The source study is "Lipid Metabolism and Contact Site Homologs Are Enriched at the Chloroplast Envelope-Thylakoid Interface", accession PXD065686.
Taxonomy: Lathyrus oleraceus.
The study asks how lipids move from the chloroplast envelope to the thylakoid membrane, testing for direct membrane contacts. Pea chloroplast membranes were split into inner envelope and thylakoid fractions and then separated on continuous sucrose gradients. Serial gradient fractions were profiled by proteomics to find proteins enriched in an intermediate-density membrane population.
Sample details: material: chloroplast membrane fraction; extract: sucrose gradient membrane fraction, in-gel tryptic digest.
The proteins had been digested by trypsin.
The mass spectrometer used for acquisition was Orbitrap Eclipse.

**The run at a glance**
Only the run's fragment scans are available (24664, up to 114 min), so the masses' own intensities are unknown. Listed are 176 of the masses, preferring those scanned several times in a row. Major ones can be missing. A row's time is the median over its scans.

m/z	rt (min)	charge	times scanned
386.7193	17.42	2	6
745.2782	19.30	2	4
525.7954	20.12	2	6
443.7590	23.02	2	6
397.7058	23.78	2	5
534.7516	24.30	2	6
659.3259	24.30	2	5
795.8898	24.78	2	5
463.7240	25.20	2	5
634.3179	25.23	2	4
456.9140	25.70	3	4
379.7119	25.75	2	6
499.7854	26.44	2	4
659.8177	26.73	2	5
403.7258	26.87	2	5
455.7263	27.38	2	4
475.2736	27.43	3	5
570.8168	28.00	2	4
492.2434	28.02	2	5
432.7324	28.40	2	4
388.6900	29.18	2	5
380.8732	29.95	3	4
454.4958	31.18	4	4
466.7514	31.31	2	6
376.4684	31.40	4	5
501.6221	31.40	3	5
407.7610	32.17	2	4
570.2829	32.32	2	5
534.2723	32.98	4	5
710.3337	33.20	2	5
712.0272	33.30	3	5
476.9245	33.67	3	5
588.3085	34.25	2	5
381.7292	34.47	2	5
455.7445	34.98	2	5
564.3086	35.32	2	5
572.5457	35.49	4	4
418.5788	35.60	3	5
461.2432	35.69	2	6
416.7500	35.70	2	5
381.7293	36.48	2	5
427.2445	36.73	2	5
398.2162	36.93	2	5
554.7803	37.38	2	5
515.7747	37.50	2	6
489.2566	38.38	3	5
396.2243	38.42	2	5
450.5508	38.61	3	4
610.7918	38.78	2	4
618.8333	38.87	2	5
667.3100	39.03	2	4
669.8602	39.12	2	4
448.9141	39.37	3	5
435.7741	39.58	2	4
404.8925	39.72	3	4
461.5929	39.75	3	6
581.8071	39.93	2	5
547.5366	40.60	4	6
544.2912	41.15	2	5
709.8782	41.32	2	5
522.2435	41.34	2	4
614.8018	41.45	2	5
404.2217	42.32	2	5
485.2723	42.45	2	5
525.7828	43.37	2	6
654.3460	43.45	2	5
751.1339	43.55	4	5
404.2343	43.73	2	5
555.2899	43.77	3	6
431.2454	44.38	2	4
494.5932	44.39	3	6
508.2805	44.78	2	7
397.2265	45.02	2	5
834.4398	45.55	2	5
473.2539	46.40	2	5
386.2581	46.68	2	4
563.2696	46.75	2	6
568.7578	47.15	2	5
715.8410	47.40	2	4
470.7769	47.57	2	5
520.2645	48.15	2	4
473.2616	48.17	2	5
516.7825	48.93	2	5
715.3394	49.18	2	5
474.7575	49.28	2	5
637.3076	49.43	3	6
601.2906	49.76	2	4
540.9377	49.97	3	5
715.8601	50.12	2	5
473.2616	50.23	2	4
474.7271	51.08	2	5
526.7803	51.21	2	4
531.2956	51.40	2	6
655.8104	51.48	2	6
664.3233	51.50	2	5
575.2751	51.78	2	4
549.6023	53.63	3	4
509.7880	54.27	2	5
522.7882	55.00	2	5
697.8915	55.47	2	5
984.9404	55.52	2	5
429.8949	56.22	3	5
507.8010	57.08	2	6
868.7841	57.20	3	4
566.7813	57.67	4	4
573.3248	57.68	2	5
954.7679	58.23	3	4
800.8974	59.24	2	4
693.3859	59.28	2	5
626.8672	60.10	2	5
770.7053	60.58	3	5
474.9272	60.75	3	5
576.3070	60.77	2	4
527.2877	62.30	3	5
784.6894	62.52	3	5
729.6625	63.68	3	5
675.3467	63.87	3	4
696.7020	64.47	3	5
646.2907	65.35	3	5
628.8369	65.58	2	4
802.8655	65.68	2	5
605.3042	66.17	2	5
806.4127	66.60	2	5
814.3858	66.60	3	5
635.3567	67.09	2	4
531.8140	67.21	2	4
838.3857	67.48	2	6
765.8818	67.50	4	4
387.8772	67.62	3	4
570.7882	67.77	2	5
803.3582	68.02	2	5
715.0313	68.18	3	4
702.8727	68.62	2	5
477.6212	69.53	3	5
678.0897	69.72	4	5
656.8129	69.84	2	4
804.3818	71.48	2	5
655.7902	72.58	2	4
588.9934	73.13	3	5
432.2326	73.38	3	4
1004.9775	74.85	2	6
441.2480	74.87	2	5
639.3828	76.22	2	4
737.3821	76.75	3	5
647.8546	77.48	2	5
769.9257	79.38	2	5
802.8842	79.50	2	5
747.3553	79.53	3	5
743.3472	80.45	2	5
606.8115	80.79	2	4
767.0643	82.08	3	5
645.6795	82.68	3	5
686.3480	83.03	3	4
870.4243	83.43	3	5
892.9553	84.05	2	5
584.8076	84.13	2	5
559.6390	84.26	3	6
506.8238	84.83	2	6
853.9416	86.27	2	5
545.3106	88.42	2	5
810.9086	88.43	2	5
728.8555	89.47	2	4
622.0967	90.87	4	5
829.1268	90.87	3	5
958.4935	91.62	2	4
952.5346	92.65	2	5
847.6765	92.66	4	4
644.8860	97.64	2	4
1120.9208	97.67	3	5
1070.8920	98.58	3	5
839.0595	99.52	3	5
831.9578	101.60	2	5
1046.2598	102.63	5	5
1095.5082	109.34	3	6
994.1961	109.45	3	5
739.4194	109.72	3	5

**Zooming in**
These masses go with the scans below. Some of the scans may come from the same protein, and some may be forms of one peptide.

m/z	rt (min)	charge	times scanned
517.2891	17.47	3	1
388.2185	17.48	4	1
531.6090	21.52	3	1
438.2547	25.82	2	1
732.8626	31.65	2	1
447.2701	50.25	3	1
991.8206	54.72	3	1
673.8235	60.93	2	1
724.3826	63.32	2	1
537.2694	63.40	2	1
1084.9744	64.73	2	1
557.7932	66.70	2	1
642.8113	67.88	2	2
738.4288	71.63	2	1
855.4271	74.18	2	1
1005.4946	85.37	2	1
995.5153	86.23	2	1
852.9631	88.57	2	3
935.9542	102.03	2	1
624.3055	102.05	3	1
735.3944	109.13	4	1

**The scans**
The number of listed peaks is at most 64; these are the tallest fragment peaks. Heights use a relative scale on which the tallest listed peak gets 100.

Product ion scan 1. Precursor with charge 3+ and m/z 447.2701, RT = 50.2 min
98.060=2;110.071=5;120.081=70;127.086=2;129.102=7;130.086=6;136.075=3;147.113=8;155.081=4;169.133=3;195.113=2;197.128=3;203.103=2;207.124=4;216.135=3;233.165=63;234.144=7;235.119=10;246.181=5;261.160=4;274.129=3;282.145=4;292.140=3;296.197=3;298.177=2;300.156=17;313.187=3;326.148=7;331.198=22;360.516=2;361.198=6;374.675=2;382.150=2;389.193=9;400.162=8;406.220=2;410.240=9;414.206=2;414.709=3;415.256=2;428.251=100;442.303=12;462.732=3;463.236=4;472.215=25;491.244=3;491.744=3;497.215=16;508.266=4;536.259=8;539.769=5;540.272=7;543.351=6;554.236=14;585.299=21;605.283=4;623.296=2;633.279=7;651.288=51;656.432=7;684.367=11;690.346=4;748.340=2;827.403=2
Assignment: ERADIVITPVVK
Certainty: 99%
Source protein: Metallo-beta-lactamase domain-containing protein (KIW84_022515, A0A9D4YF41)
Fragment assignments:
mz,ion
129.102,y(1)-H2O
130.086,y(1)-NH3
147.113,y(1)
246.181,y(2)
442.303,y(4)
472.215,b(4)
543.351,y(5)
585.299,b(5)
656.432,y(6)
684.367,b(6)
Probably mixed in: FIPGPHFDPPSK (3+), giving y(2) 234.144, b(2) 261.160, y(3) 331.198, y(4) 428.251, y(6) 690.346, y(7) 827.403

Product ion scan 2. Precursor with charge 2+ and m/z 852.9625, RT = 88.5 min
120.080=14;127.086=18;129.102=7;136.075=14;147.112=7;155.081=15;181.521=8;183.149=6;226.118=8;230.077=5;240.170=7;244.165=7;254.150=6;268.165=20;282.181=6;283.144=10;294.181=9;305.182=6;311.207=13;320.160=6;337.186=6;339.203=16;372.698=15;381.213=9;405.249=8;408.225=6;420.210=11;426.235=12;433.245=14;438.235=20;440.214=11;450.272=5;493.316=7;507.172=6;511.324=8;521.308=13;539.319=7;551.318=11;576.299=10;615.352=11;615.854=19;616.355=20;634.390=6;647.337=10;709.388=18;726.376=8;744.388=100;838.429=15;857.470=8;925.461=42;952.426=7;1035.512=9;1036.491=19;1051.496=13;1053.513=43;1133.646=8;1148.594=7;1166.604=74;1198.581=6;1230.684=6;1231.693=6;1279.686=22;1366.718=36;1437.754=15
Assignment: GPLASIIQSEGTIGSFK
Certainty: 99%
Source protein: Metallo-beta-lactamase domain-containing protein (KIW84_022515, A0A9D4YF41)
Fragment assignments:
mz,ion
120.080,F immonium
127.086,a(2)
129.102,y(1)-H2O
147.112,y(1)
155.081,b(2)
240.170,a(3)
268.165,b(3)
282.181,int PLA
294.181,y(2)
311.207,a(4)
339.203,b(4)
381.213,y(3)
408.225,b(5)-H2O
426.235,b(5)
438.235,y(4)
511.324,a(6)
521.308,b(6)-H2O
539.319,b(6)
551.318,y(5)
634.390,b(7)-H2O
709.388,y(7)
838.429,y(8)
925.461,y(9)
1035.512,y(10)-H2O
1036.491,y(10)-NH3
1053.513,y(10)
1148.594,y(11)-H2O
1166.604,y(11)
1279.686,y(12)
1366.718,y(13)
1437.754,y(14)

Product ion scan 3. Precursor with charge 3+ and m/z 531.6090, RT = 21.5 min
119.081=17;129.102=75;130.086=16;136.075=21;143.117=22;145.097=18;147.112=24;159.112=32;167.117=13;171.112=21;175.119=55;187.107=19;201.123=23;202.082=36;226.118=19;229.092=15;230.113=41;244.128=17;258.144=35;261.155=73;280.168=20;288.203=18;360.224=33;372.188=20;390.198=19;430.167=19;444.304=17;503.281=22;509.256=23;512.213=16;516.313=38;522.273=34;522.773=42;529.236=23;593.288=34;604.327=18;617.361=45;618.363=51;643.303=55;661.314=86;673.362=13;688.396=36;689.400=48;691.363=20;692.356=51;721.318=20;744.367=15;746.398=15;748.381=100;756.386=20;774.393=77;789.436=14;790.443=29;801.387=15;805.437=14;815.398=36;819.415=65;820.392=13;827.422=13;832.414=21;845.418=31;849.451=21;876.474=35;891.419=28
Assignment: KAASESSLAGSTLENK
Certainty: 99%
Source protein: Peroxisomal nicotinamide adenine dinucleotide carrier (KIW84_063108, A0A9D4W6T9)
Fragment assignments:
mz,ion
129.102,y(1)-H2O
130.086,y(1)-NH3
147.112,y(1)
230.113,int AAS
244.128,b(5)++
261.155,y(2)
372.188,y(3)-H2O
390.198,y(3)
503.281,y(4)
604.327,y(5)
643.303,b(7)-H2O
661.314,b(7)
691.363,y(6)
746.398,a(8)
748.381,y(7)
756.386,b(8)-H2O
774.393,b(8)
819.415,y(8)
827.422,b(9)-H2O

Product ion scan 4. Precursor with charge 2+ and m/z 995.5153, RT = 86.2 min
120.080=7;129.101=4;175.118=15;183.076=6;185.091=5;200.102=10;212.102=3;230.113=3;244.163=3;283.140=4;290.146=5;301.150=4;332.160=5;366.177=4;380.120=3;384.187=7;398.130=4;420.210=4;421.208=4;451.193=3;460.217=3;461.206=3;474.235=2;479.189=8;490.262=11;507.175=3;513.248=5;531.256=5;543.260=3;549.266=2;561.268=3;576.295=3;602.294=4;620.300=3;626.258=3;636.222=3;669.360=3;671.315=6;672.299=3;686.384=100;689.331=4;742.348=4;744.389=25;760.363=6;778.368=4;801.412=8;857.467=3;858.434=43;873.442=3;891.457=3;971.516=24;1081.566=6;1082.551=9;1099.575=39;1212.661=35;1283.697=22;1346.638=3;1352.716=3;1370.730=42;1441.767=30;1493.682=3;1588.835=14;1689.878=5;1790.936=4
Assignment: AQTTFASAIQIGDPVSIDR
Certainty: 99%
Source protein: threonine synthase (KIW84_058014, A0A9D4X2Q2)
Fragment assignments:
mz,ion
120.080,F immonium
175.118,y(1)
183.076,b(2)-NH3
200.102,b(2)
212.102,int QT-H2O
230.113,int QT
283.140,b(3)-H2O
290.146,y(2)
301.150,b(3)
384.187,b(4)-H2O
421.208,int TTFA
490.262,y(4)
531.256,b(5)-H2O
549.266,b(5)
602.294,b(6)-H2O
620.300,b(6)
669.360,y(6)-NH3
686.384,y(6)
689.331,b(7)-H2O
760.363,b(8)-H2O
778.368,b(8)
801.412,y(7)
858.434,y(8)
873.442,b(9)-H2O
891.457,b(9)
971.516,y(9)
1081.566,y(10)-H2O
1082.551,y(10)-NH3
1099.575,y(10)
1212.661,y(11)
1283.697,y(12)
1352.716,y(13)-H2O
1370.730,y(13)
1441.767,y(14)
1588.835,y(15)
1689.878,y(16)
1790.936,y(17)

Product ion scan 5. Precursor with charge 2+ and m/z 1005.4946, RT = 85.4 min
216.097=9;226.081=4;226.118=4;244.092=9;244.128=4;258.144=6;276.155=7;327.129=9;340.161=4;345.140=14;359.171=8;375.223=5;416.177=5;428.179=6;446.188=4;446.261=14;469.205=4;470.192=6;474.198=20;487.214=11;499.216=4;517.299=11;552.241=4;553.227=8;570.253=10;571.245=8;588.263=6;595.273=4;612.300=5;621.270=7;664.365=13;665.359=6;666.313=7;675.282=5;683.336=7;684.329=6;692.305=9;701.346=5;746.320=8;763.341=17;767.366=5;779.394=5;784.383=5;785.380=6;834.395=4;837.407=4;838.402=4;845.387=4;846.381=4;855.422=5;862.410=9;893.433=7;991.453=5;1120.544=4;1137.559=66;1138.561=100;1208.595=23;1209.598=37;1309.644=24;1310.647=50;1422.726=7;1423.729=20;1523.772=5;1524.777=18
Assignment: AATNETLTAPFNDFAAVEK
Certainty: 99%
Source protein: glutamate-1-semialdehyde 2,1-aminomutase (KIW84_050033, A0A9D4WIQ7)
Fragment assignments:
mz,ion
226.118,b(3)-H2O
244.128,b(3)
258.144,y(2)-H2O
276.155,y(2)
327.129,int TNE-H2O
340.161,b(4)-H2O
345.140,int TNE
359.171,int PFN
375.223,y(3)
416.177,int ATNE
446.188,int TNET
446.261,y(4)
469.205,b(5)-H2O
470.192,b(5)-NH3
474.198,int PFND
487.214,b(5)
517.299,y(5)
570.253,b(6)-H2O
588.263,b(6)
621.270,int PFNDF
664.365,y(6)
683.336,b(7)-H2O
692.305,int PFNDFA
701.346,b(7)
779.394,y(7)
784.383,b(8)-H2O
855.422,b(9)-H2O
893.433,y(8)
1137.559,y(10)
1208.595,y(11)
1309.644,y(12)
1422.726,y(13)
1523.772,y(14)

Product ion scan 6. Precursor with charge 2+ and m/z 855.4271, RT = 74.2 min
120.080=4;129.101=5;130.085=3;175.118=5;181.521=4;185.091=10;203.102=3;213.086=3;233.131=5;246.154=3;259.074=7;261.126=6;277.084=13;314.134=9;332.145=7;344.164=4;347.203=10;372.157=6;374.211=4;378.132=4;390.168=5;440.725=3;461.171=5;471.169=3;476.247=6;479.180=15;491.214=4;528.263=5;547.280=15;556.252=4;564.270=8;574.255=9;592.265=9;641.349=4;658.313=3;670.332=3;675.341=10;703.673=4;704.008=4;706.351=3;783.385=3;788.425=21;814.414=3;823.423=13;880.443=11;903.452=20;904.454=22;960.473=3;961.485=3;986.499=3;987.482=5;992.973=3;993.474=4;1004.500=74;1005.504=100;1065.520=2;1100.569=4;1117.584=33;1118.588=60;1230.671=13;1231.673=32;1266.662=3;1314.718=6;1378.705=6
Assignment: unidentified
Some peaks fit a peptide that may have been co-isolated: TTEM(ox)LITDLQAETAR (2+), giving y(1) 175.118, b(2) 203.102, y(2) 246.154, b(3) 332.145, y(3) 347.203, y(4) 476.247, b(4) 479.180, y(5) 547.280, b(5) 592.265, y(6) 675.341, y(7) 788.425, y(8) 903.452, y(9) 1004.500, y(10) 1117.584, y(11) 1230.671

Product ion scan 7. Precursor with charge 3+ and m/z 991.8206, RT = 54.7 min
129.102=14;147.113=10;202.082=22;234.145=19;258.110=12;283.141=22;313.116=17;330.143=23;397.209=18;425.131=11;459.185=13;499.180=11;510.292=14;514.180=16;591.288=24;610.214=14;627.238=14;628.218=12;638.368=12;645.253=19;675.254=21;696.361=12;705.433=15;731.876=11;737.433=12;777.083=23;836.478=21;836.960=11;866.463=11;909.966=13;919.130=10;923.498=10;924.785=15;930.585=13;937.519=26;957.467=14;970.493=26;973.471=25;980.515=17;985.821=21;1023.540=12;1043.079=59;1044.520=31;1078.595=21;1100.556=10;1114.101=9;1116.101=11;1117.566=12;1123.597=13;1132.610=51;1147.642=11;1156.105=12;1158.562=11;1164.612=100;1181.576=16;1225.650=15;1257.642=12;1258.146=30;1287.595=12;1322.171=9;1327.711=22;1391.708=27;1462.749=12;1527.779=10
Assignment: SNQEGEPGQINKVEAPIHSSNVM(ox)LYSK with an M+1 precursor
Certainty: 99%
Source protein: Large ribosomal subunit protein uL24c (RPL24, P11893)
Fragment assignments:
mz,ion
129.102,y(1)-H2O
147.113,y(1)
202.082,b(2)
234.145,y(2)
258.110,int QE
283.141,int PGQ
313.116,b(3)-NH3
330.143,b(3)
397.209,y(3)
459.185,b(4)
499.180,b(5)-NH3
510.292,y(4)
591.288,y(10)++
627.238,b(6)-H2O
628.218,b(6)-NH3
638.368,int PGQINK
645.253,b(6)
696.361,y(12)++
731.876,y(13)++
909.966,y(16)++
957.467,y(8)
980.515,y(9)-CH4SO
985.821,p-NH3+++
1023.540,y(18)++
1044.520,y(9)
1116.101,y(20)++
1117.566,y(10)-CH4SO
1132.610,y(21)-CH4SO++
1156.105,y(21)-NH3++
1158.562,b(22)++
1164.612,y(21)++
1181.576,y(10)
1225.650,y(23)-CH4SO++
1257.642,y(23)++
1258.146,y(23)++ isotope
1322.171,y(24)++
1327.711,y(12)-CH4SO
1391.708,y(12)
1462.749,y(13)
1527.779,y(14)-CH4SO

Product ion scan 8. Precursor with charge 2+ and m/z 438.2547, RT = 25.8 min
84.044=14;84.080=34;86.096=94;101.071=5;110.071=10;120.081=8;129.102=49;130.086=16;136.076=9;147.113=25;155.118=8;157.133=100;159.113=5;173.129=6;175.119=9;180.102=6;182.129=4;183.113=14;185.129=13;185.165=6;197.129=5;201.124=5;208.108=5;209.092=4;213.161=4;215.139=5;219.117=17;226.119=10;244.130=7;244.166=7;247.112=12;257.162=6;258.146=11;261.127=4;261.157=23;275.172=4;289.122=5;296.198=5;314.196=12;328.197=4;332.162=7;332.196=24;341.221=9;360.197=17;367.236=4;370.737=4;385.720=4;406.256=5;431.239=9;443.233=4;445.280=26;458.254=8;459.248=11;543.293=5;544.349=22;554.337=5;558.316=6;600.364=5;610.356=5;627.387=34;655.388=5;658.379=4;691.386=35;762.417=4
Assignment: AIM(ox)VLANK
Certainty: 99%
Source protein: Peroxisomal nicotinamide adenine dinucleotide carrier (KIW84_063108, A0A9D4W6T9)
Fragment assignments:
mz,ion
84.080,K-NH3 immonium
86.096,L/I immonium
129.102,y(1)-H2O
130.086,y(1)-NH3
147.113,y(1)
157.133,a(2)
185.129,b(2)
185.165,int VL-CO
213.161,int VL
219.117,int M(ox)V-CO
244.130,y(2)-NH3
247.112,int M(ox)V
261.127,int IM(ox)
261.157,y(2)
332.162,b(3)
332.196,y(3)
360.197,int IM(ox)V
367.236,b(4)-CH4SO
406.256,p-CH4SO++
431.239,b(4)
445.280,y(4)
544.349,y(5)
627.387,y(6)-CH4SO
691.386,y(6)

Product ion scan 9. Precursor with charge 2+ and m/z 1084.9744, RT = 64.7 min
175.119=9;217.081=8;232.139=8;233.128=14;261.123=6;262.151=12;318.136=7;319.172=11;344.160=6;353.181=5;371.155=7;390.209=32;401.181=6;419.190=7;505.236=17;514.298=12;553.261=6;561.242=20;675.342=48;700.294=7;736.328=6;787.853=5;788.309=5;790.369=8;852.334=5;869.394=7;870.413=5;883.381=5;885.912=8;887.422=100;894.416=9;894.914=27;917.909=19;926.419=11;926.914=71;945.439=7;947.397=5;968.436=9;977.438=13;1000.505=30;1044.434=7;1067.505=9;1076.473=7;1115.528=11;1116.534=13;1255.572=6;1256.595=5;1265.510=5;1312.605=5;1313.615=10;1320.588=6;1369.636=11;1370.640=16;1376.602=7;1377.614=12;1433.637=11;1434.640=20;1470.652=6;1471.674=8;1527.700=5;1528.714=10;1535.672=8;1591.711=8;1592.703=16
Assignment: unknown

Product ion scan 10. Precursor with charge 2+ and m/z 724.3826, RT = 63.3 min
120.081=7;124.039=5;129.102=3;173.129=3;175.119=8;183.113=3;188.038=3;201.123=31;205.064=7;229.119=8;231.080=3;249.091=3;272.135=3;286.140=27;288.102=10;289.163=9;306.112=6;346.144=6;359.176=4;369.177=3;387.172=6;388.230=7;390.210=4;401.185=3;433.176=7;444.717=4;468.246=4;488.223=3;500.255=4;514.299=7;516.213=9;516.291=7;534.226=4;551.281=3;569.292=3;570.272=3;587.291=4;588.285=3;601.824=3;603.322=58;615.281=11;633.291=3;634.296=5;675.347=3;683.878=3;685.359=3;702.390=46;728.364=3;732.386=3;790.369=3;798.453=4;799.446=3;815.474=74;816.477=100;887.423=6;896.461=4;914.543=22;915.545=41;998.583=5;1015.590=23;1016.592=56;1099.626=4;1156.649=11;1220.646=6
Assignment: DLGM(ox)TVLVSQVNR
Certainty: 99%
Source protein: threonine synthase (KIW84_058014, A0A9D4X2Q2)
Fragment assignments:
mz,ion
175.119,y(1)
201.123,a(2)
205.064,int GM(ox)
229.119,b(2)
231.080,int M(ox)T-H2O
249.091,int M(ox)T
272.135,y(2)-NH3
286.140,b(3)
288.102,int GM(ox)T-H2O
289.163,y(2)
306.112,int GM(ox)T
369.177,b(4)-CH4SO
388.230,y(3)
433.176,b(4)
516.213,b(5)-H2O
516.291,y(4)
534.226,b(5)
569.292,b(6)-CH4SO
603.322,y(5)
615.281,b(6)-H2O
633.291,b(6)
685.359,y(6)-NH3
702.390,y(6)
728.364,b(7)-H2O
798.453,y(7)-NH3
815.474,y(7)
914.543,y(8)
1015.590,y(9)

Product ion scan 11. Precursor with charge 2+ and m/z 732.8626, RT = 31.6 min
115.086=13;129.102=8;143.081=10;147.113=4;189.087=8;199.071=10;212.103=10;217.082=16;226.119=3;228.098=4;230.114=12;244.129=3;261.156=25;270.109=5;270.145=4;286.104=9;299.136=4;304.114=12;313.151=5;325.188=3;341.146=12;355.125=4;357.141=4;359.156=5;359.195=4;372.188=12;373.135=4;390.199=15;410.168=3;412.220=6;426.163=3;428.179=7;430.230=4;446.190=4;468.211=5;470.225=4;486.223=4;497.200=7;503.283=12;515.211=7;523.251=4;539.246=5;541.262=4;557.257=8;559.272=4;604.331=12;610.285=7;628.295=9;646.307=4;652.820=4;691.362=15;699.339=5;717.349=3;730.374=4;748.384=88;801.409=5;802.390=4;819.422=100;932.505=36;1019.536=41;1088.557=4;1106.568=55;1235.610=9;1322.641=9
Compared with scan 3, this peptide measures about 128.09 Da lighter. Recurring here: scan 3's y(1), y(2), y(3), y(4), y(5), y(6), y(7) and y(8). Shifted by that mass: that scan's b(8) to 646.307 (b(7) here).
Assignment: AASESSLAGSTLENK
Certainty: 99%
Source protein: Peroxisomal nicotinamide adenine dinucleotide carrier (KIW84_063108, A0A9D4W6T9)
Fragment assignments:
mz,ion
115.086,a(2)
129.102,y(1)-H2O
143.081,b(2)
147.113,y(1)
189.087,int ST
199.071,int SE-H2O
212.103,b(3)-H2O
217.082,int SE
230.114,b(3)
244.129,y(2)-NH3
261.156,y(2)
286.104,int SES-H2O
304.114,int SES
341.146,b(4)-H2O
359.156,b(4)
359.195,int SSLA
372.188,y(3)-H2O
390.199,y(3)
428.179,b(5)-H2O
446.190,b(5)
503.283,y(4)
515.211,b(6)-H2O
604.331,y(5)
628.295,b(7)-H2O
646.307,b(7)
652.820,y(13)-H2O++
691.362,y(6)
730.374,y(7)-H2O
748.384,y(7)
801.409,y(8)-H2O
802.390,y(8)-NH3
819.422,y(8)
932.505,y(9)
1019.536,y(10)
1088.557,y(11)-H2O
1106.568,y(11)
1235.610,y(12)
1322.641,y(13)

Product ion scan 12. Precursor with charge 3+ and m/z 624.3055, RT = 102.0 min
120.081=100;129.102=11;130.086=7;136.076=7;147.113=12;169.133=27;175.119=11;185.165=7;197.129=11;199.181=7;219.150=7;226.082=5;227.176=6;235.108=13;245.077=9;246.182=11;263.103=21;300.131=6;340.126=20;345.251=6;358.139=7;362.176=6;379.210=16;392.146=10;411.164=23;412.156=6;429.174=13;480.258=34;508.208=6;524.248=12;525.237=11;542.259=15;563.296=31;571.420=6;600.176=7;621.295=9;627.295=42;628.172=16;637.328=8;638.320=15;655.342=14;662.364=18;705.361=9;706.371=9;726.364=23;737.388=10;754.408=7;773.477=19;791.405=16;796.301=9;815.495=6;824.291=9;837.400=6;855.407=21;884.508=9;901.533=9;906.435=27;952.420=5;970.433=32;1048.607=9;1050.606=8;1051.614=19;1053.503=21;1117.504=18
Assignment: ENNALLVFDEVM(ox)TGFR
Certainty: 99%
Source protein: glutamate-1-semialdehyde 2,1-aminomutase (KIW84_050033, A0A9D4WIQ7)
Fragment assignments:
mz,ion
120.081,F immonium
175.119,y(1)
199.181,int LL-CO
226.082,b(2)-H2O
227.176,int LL
235.108,int FD-CO
245.077,int DE
263.103,int FD
300.131,int NNA
340.126,b(3)-H2O
358.139,b(3)
362.176,int VFD
379.210,y(3)
392.146,int FDE
411.164,b(4)-H2O
429.174,b(4)
480.258,y(4)
524.248,b(5)-H2O
525.237,b(5)-NH3
542.259,b(5)
563.296,y(5)-CH4SO
627.295,y(5)
637.328,b(6)-H2O
638.320,b(6)-NH3
655.342,b(6)
662.364,y(6)-CH4SO
726.364,y(6)
737.388,b(7)-NH3
754.408,b(7)
791.405,y(7)-CH4SO
837.400,y(7)-H2O
855.407,y(7)
906.435,y(8)-CH4SO
952.420,y(8)-H2O
970.433,y(8)
1053.503,y(9)-CH4SO
1117.504,y(9)

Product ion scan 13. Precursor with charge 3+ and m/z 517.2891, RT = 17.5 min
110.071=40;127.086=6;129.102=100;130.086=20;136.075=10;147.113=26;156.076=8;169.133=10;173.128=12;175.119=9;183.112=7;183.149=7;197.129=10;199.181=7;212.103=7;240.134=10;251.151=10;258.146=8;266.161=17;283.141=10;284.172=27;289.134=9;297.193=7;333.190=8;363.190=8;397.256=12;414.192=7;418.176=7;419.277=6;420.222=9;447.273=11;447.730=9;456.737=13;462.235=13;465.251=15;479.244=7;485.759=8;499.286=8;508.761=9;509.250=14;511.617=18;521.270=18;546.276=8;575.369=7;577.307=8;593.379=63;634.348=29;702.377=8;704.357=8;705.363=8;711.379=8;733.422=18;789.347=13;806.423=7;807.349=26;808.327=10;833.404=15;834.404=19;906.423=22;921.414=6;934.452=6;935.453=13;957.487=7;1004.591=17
Assignment: KEC(cam)KPNSLPVLHK
Certainty: 99%
Source protein: Large ribosomal subunit protein uL24c (RPL24, P11893)
Fragment assignments:
mz,ion
110.071,H immonium
129.102,y(1)-H2O
130.086,y(1)-NH3
147.113,y(1)
240.134,b(2)-H2O
258.146,b(2)
266.161,y(2)-H2O
284.172,y(2)
297.193,y(5)++
397.256,y(3)
414.192,b(7)-NH3++
418.176,b(3)
447.273,int PVLH
479.244,b(8)++
511.617,p-NH3+++
546.276,b(4)
577.307,b(10)++
593.379,y(5)
702.377,b(12)++
711.379,y(12)++
957.487,b(8)
1004.591,y(9)

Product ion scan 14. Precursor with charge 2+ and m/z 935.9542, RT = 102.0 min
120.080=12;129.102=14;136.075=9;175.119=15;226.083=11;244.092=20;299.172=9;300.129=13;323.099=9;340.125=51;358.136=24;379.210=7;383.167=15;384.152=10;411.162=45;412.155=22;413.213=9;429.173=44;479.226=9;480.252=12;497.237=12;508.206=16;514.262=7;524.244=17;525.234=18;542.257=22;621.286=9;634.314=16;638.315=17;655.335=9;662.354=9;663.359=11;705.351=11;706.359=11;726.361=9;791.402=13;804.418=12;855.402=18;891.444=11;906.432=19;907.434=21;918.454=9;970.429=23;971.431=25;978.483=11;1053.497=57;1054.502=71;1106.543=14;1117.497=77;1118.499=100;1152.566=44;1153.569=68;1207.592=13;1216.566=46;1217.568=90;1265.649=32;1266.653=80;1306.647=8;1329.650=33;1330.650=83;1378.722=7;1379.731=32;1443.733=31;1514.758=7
The same neutral mass as scan 12, in a different charge state and at about the same time. The peaks in common include that scan's b(6), y(1), y(3), y(4), y(6), y(7), y(8) and y(9).
Assignment: ENNALLVFDEVM(ox)TGFR
Certainty: 99%
Source protein: glutamate-1-semialdehyde 2,1-aminomutase (KIW84_050033, A0A9D4WIQ7)
Fragment assignments:
mz,ion
120.080,F immonium
175.119,y(1)
226.083,b(2)-H2O
244.092,b(2)
299.172,int NAL
300.129,int NNA
340.125,b(3)-H2O
358.136,b(3)
379.210,y(3)
411.162,b(4)-H2O
413.213,int NNAL
429.173,b(4)
480.252,y(4)
514.262,a(5)
524.244,b(5)-H2O
525.234,b(5)-NH3
542.257,b(5)
638.315,b(6)-NH3
655.335,b(6)
726.361,y(6)
791.402,y(7)-CH4SO
855.402,y(7)
906.432,y(8)-CH4SO
907.434,y(8)-CH4SO isotope
970.429,y(8)
971.431,y(8) isotope
1053.497,y(9)-CH4SO
1054.502,y(9)-CH4SO isotope
1117.497,y(9)
1118.499,y(9) isotope
1152.566,y(10)-CH4SO
1216.566,y(10)
1265.649,y(11)-CH4SO
1329.650,y(11)

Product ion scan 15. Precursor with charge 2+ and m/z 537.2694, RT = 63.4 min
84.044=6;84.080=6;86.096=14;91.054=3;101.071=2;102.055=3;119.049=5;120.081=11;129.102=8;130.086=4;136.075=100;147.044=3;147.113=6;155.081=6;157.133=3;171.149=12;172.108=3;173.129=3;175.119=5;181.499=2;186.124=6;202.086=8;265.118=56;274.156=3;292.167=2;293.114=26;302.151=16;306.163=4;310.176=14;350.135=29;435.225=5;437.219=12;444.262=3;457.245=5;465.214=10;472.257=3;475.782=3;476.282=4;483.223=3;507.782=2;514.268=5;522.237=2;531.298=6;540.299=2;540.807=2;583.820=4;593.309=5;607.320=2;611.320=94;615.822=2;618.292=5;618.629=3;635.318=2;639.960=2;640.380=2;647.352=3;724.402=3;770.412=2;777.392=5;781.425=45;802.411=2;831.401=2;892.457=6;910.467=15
Assignment: YEGLPGFYK
Certainty: 99%
Source protein: Peroxisomal nicotinamide adenine dinucleotide carrier (KIW84_063108, A0A9D4W6T9)
Fragment assignments:
mz,ion
84.044,E-H2O immonium
84.080,K-NH3 immonium
86.096,L/I immonium
102.055,E immonium
120.081,F immonium
129.102,y(1)-H2O
130.086,y(1)-NH3
136.075,Y immonium
147.113,y(1)
155.081,int PG
265.118,a(2)
292.167,y(2)-H2O
293.114,b(2)
302.151,int PGF
306.163,y(5)++
310.176,y(2)
350.135,b(3)
457.245,y(3)
465.214,int PGFY
514.268,y(4)
611.320,y(5)
724.402,y(6)
781.425,y(7)
892.457,y(8)-H2O
910.467,y(8)

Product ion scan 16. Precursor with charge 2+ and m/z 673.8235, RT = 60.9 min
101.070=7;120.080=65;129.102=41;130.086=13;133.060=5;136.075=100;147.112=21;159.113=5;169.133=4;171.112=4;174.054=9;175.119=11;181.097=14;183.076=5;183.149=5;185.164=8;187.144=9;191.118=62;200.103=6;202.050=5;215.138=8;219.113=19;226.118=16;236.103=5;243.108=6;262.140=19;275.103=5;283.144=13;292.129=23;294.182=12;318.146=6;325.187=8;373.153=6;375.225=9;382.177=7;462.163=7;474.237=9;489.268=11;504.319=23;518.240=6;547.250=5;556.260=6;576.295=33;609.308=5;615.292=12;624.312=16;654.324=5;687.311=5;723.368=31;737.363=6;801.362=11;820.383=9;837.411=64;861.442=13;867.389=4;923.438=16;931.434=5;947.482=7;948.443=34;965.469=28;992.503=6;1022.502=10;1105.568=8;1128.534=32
Assignment: AFYQNFSNIDK
Certainty: 99%
Source protein: aspartyl aminopeptidase (KIW84_064832, A0A9D5A9B4)
Fragment assignments:
mz,ion
101.070,Q immonium
120.080,F immonium
129.102,y(1)-H2O
130.086,y(1)-NH3
136.075,Y immonium
147.112,y(1)
191.118,a(2)
219.113,b(2)
243.108,int QN
262.140,y(2)
292.129,int YQ
375.225,y(3)
382.177,b(3)
474.237,y(8)-H2O++
489.268,y(4)
556.260,y(9)-NH3++
576.295,y(5)
723.368,y(6)
820.383,y(7)-NH3
837.411,y(7)
948.443,y(8)-NH3
965.469,y(8)
1128.534,y(9)

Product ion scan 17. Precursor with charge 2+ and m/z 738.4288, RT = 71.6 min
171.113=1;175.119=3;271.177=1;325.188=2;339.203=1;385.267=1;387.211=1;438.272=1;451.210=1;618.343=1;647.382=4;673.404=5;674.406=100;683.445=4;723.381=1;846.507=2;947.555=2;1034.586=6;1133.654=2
Assignment: LGATVSTYPLQVVK
Certainty: 90%
Source protein: Peroxisomal nicotinamide adenine dinucleotide carrier (KIW84_063108, A0A9D4W6T9)
Fragment assignments:
mz,ion
171.113,b(2)
325.188,b(4)-H2O
683.445,y(6)
846.507,y(7)
947.555,y(8)
1034.586,y(9)
1133.654,y(10)

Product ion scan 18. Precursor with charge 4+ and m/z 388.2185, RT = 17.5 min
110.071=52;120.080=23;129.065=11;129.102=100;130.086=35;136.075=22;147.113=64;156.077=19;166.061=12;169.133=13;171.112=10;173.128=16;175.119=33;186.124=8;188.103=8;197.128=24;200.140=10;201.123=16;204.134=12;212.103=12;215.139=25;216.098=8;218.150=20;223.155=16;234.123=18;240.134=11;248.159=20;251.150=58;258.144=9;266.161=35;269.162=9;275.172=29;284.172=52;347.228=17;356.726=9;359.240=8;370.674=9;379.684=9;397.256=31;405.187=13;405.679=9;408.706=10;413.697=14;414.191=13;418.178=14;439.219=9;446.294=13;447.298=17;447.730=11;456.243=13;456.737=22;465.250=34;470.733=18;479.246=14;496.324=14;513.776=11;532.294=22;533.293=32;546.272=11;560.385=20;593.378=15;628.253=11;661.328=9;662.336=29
The same neutral mass as scan 13, in a different charge state and at about the same time. The peaks in common include scan 13's b(2), b(3), b(4), b(8)++, y(1), y(2), y(3) and y(5).
Assignment: KEC(cam)KPNSLPVLHK
Certainty: 99%
Source protein: Large ribosomal subunit protein uL24c (RPL24, P11893)
Fragment assignments:
mz,ion
110.071,H immonium
129.102,y(1)-H2O
130.086,y(1)-NH3
147.113,y(1)
240.134,b(2)-H2O
258.144,b(2)
266.161,y(2)-H2O
284.172,y(2)
370.674,b(6)-NH3++
397.256,y(3)
413.697,b(7)-H2O++
414.191,b(7)-NH3++
418.178,b(3)
470.733,b(8)-NH3++
479.246,b(8)++
496.324,y(4)
546.272,b(4)
593.378,y(5)

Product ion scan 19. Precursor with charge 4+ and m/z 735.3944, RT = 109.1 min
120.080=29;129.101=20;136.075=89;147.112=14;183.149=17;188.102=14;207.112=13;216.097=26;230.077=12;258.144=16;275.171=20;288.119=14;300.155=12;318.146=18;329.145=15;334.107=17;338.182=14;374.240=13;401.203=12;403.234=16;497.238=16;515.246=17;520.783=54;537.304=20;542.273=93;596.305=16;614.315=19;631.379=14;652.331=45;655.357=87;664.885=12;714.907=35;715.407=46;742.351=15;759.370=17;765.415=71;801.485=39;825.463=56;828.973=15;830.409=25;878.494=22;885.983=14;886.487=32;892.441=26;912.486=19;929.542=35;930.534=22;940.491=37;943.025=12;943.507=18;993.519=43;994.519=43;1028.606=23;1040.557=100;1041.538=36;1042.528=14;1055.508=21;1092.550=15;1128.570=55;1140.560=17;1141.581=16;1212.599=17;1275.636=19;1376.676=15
Assignment: IKEAGTYEYLDNITGELVQGIVEAGKK
Certainty: 90%
Source protein: glutamate-1-semialdehyde 2,1-aminomutase (KIW84_050033, A0A9D4WIQ7)
Fragment assignments:
mz,ion
129.101,y(1)-H2O
136.075,Y immonium
147.112,y(1)
258.144,y(5)-NH3++
631.379,y(6)
714.907,y(14)++
715.407,y(14)++ isotope
801.485,y(8)
885.983,y(17)++
892.441,b(8)
929.542,y(9)
1028.606,y(10)
1055.508,b(9)
Probably mixed in: VDNIM(ox)GIAYAM(ox)DLLDYVQK (3+), giving y(2) 275.171, b(3) 329.145, y(3) 374.240, y(4) 537.304, y(5) 652.331, b(7) 759.370, y(6) 765.415, b(8) 830.409, y(7) 878.494, y(8) 993.519, y(9) 1140.560

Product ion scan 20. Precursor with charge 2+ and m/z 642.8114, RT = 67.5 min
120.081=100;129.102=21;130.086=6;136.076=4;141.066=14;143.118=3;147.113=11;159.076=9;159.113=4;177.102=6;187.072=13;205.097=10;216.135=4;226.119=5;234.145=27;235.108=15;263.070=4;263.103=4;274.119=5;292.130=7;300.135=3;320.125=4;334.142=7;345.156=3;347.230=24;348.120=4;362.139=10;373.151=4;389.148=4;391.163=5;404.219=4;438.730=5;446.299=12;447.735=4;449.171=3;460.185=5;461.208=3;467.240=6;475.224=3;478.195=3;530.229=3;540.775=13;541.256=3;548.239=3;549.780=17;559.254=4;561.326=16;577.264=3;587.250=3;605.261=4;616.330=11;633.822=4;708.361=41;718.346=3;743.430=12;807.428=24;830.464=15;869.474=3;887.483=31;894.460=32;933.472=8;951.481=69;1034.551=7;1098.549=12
Assignment: ADFGSVM(ox)DVLSK
Certainty: 99%
Source protein: threonine synthase (KIW84_058014, A0A9D4X2Q2)
Fragment assignments:
mz,ion
120.081,F immonium
129.102,y(1)-H2O
130.086,y(1)-NH3
147.113,y(1)
159.076,a(2)
177.102,int FG-CO
187.072,b(2)
205.097,int FG
216.135,y(2)-H2O
234.145,y(2)
235.108,int DF-CO
263.070,int M(ox)D
263.103,int DF
274.119,int FGS-H2O
292.130,int FGS
320.125,int DFG
334.142,b(3)
347.230,y(3)
362.139,int VM(ox)D
373.151,b(4)-H2O
391.163,b(4)
404.219,y(7)++
438.730,y(8)-H2O++
446.299,y(4)
447.735,y(8)++
449.171,int SVM(ox)D
460.185,b(5)-H2O
461.208,int VM(ox)DV
467.240,y(9)-H2O++
475.224,int M(ox)DVL
478.195,b(5)
540.775,y(10)-H2O++
549.780,y(10)++
559.254,b(6)-H2O
561.326,y(5)
577.264,b(6)
708.361,y(6)
743.430,y(7)-CH4SO
807.428,y(7)
830.464,y(8)-CH4SO
887.483,y(9)-CH4SO
894.460,y(8)
933.472,y(9)-H2O
951.481,y(9)
1034.551,y(10)-CH4SO
1098.549,y(10)

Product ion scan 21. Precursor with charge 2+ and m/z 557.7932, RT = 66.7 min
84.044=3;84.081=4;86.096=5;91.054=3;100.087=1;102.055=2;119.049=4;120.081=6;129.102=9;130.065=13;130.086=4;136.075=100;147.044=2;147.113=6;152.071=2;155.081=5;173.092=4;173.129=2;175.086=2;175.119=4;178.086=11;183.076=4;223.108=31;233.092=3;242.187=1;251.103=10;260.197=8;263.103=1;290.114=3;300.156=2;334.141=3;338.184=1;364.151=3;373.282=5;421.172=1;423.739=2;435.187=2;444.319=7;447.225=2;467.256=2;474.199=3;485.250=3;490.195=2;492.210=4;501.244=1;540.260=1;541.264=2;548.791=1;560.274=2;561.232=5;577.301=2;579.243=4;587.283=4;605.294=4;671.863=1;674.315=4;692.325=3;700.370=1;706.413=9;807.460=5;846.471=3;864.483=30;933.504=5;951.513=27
Assignment: YSGTFDAILK
Certainty: 99%
Source protein: Peroxisomal nicotinamide adenine dinucleotide carrier (KIW84_063108, A0A9D4W6T9)
Fragment assignments:
mz,ion
84.081,K-NH3 immonium
86.096,L/I immonium
120.081,F immonium
129.102,y(1)-H2O
130.086,y(1)-NH3
136.075,Y immonium
147.113,y(1)
223.108,a(2)
233.092,b(2)-H2O
242.187,y(2)-H2O
251.103,b(2)
260.197,y(2)
263.103,int FD
290.114,b(3)-H2O
300.156,int DAI
334.141,int FDA
364.151,int TFD
373.282,y(3)
421.172,int GTFD
423.739,y(8)-H2O++
435.187,int TFDA
444.319,y(4)
447.225,int FDAI
467.256,y(9)-H2O++
548.791,p-H2O++
706.413,y(6)
807.460,y(7)
846.471,y(8)-H2O
864.483,y(8)
933.504,y(9)-H2O
951.513,y(9)

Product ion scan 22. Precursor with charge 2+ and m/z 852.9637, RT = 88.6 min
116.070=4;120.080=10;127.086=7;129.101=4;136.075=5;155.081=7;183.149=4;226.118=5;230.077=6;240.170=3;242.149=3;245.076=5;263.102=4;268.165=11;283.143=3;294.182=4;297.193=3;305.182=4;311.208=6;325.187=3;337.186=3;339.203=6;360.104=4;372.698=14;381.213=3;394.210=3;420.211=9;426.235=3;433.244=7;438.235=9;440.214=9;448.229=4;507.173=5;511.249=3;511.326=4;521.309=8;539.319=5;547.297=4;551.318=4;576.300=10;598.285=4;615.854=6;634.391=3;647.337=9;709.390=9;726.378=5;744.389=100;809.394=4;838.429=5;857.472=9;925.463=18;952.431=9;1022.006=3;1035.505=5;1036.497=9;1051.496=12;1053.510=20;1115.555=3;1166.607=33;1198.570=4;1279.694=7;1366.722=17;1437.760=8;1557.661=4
The same precursor as scan 2 and at about the same time. Recurring here: scan 2's y(5), y(7), y(8), y(9), y(11), y(12), y(13) and y(14).
Assignment: GPLASIIQSEGTIGSFK
Certainty: 99%
Source protein: Metallo-beta-lactamase domain-containing protein (KIW84_022515, A0A9D4YF41)
Fragment assignments:
mz,ion
120.080,F immonium
127.086,a(2)
129.101,y(1)-H2O
155.081,b(2)
240.170,a(3)
242.149,int IQ
268.165,b(3)
294.182,y(2)
311.208,a(4)
339.203,b(4)
381.213,y(3)
426.235,b(5)
438.235,y(4)
511.326,a(6)
521.309,b(6)-H2O
539.319,b(6)
551.318,y(5)
634.391,b(7)-H2O
709.390,y(7)
838.429,y(8)
925.463,y(9)
1035.505,y(10)-H2O
1036.497,y(10)-NH3
1166.607,y(11)
1279.694,y(12)
1366.722,y(13)
1437.760,y(14)

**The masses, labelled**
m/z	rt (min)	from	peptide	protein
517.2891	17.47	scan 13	KEC(cam)KPNSLPVLHK	RPL24
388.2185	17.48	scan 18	KEC(cam)KPNSLPVLHK	RPL24
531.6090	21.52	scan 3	KAASESSLAGSTLENK	Peroxisomal nicotinamide adenine dinucleotide carrier (A0A9D4W6T9)
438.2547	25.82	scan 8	AIM(ox)VLANK	Peroxisomal nicotinamide adenine dinucleotide carrier (A0A9D4W6T9)
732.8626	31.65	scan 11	AASESSLAGSTLENK	Peroxisomal nicotinamide adenine dinucleotide carrier (A0A9D4W6T9)
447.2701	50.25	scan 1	ERADIVITPVVK	Metallo-beta-lactamase domain-containing protein (A0A9D4YF41)
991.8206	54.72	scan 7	SNQEGEPGQINKVEAPIHSSNVM(ox)LYSK with an M+1 precursor	RPL24
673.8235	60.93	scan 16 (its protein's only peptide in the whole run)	AFYQNFSNIDK	aspartyl aminopeptidase (A0A9D5A9B4) (rests on one peptide)
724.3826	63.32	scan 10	DLGM(ox)TVLVSQVNR	threonine synthase (A0A9D4X2Q2)
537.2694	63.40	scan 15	YEGLPGFYK	Peroxisomal nicotinamide adenine dinucleotide carrier (A0A9D4W6T9)
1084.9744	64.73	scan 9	unlabelled	-
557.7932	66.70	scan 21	YSGTFDAILK	Peroxisomal nicotinamide adenine dinucleotide carrier (A0A9D4W6T9)
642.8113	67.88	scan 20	ADFGSVM(ox)DVLSK	threonine synthase (A0A9D4X2Q2)
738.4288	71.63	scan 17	LGATVSTYPLQVVK	Peroxisomal nicotinamide adenine dinucleotide carrier (A0A9D4W6T9)
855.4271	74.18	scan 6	unlabelled	-
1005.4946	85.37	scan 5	AATNETLTAPFNDFAAVEK	glutamate-1-semialdehyde 2,1-aminomutase (A0A9D4WIQ7)
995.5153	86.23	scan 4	AQTTFASAIQIGDPVSIDR	threonine synthase (A0A9D4X2Q2)
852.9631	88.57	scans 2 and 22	GPLASIIQSEGTIGSFK	Metallo-beta-lactamase domain-containing protein (A0A9D4YF41)
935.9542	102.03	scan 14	ENNALLVFDEVM(ox)TGFR	glutamate-1-semialdehyde 2,1-aminomutase (A0A9D4WIQ7)
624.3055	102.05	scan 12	ENNALLVFDEVM(ox)TGFR	glutamate-1-semialdehyde 2,1-aminomutase (A0A9D4WIQ7)
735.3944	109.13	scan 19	IKEAGTYEYLDNITGELVQGIVEAGKK	glutamate-1-semialdehyde 2,1-aminomutase (A0A9D4WIQ7)

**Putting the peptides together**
- Scans 1, 2 and 22: 2 peptides of Metallo-beta-lactamase domain-containing protein (KIW84_022515, A0A9D4YF41). These scans cover residues 250-261 and 300-316 of its 343 residues.
- Scans 3, 8, 11, 15, 17 and 21: 6 peptides of Peroxisomal nicotinamide adenine dinucleotide carrier (KIW84_063108, A0A9D4W6T9). These scans cover residues 176-191, 277-290, 307-316, 320-328 and 354-361 of its 370 residues.
- Scans 4, 10 and 20: 3 peptides of threonine synthase (KIW84_058014, A0A9D4X2Q2). These scans cover residues 214-226, 399-417 and 516-527 of its 537 residues.
- Scans 5, 12, 14 and 19: 3 peptides of glutamate-1-semialdehyde 2,1-aminomutase (KIW84_050033, A0A9D4WIQ7). These scans cover residues 221-239, 279-294 and 365-391 of its 475 residues.
- Scans 7, 13 and 18: 2 peptides of Large ribosomal subunit protein uL24c (RPL24, P11893). These scans cover residues 58-70 and 117-143 of its 194 residues.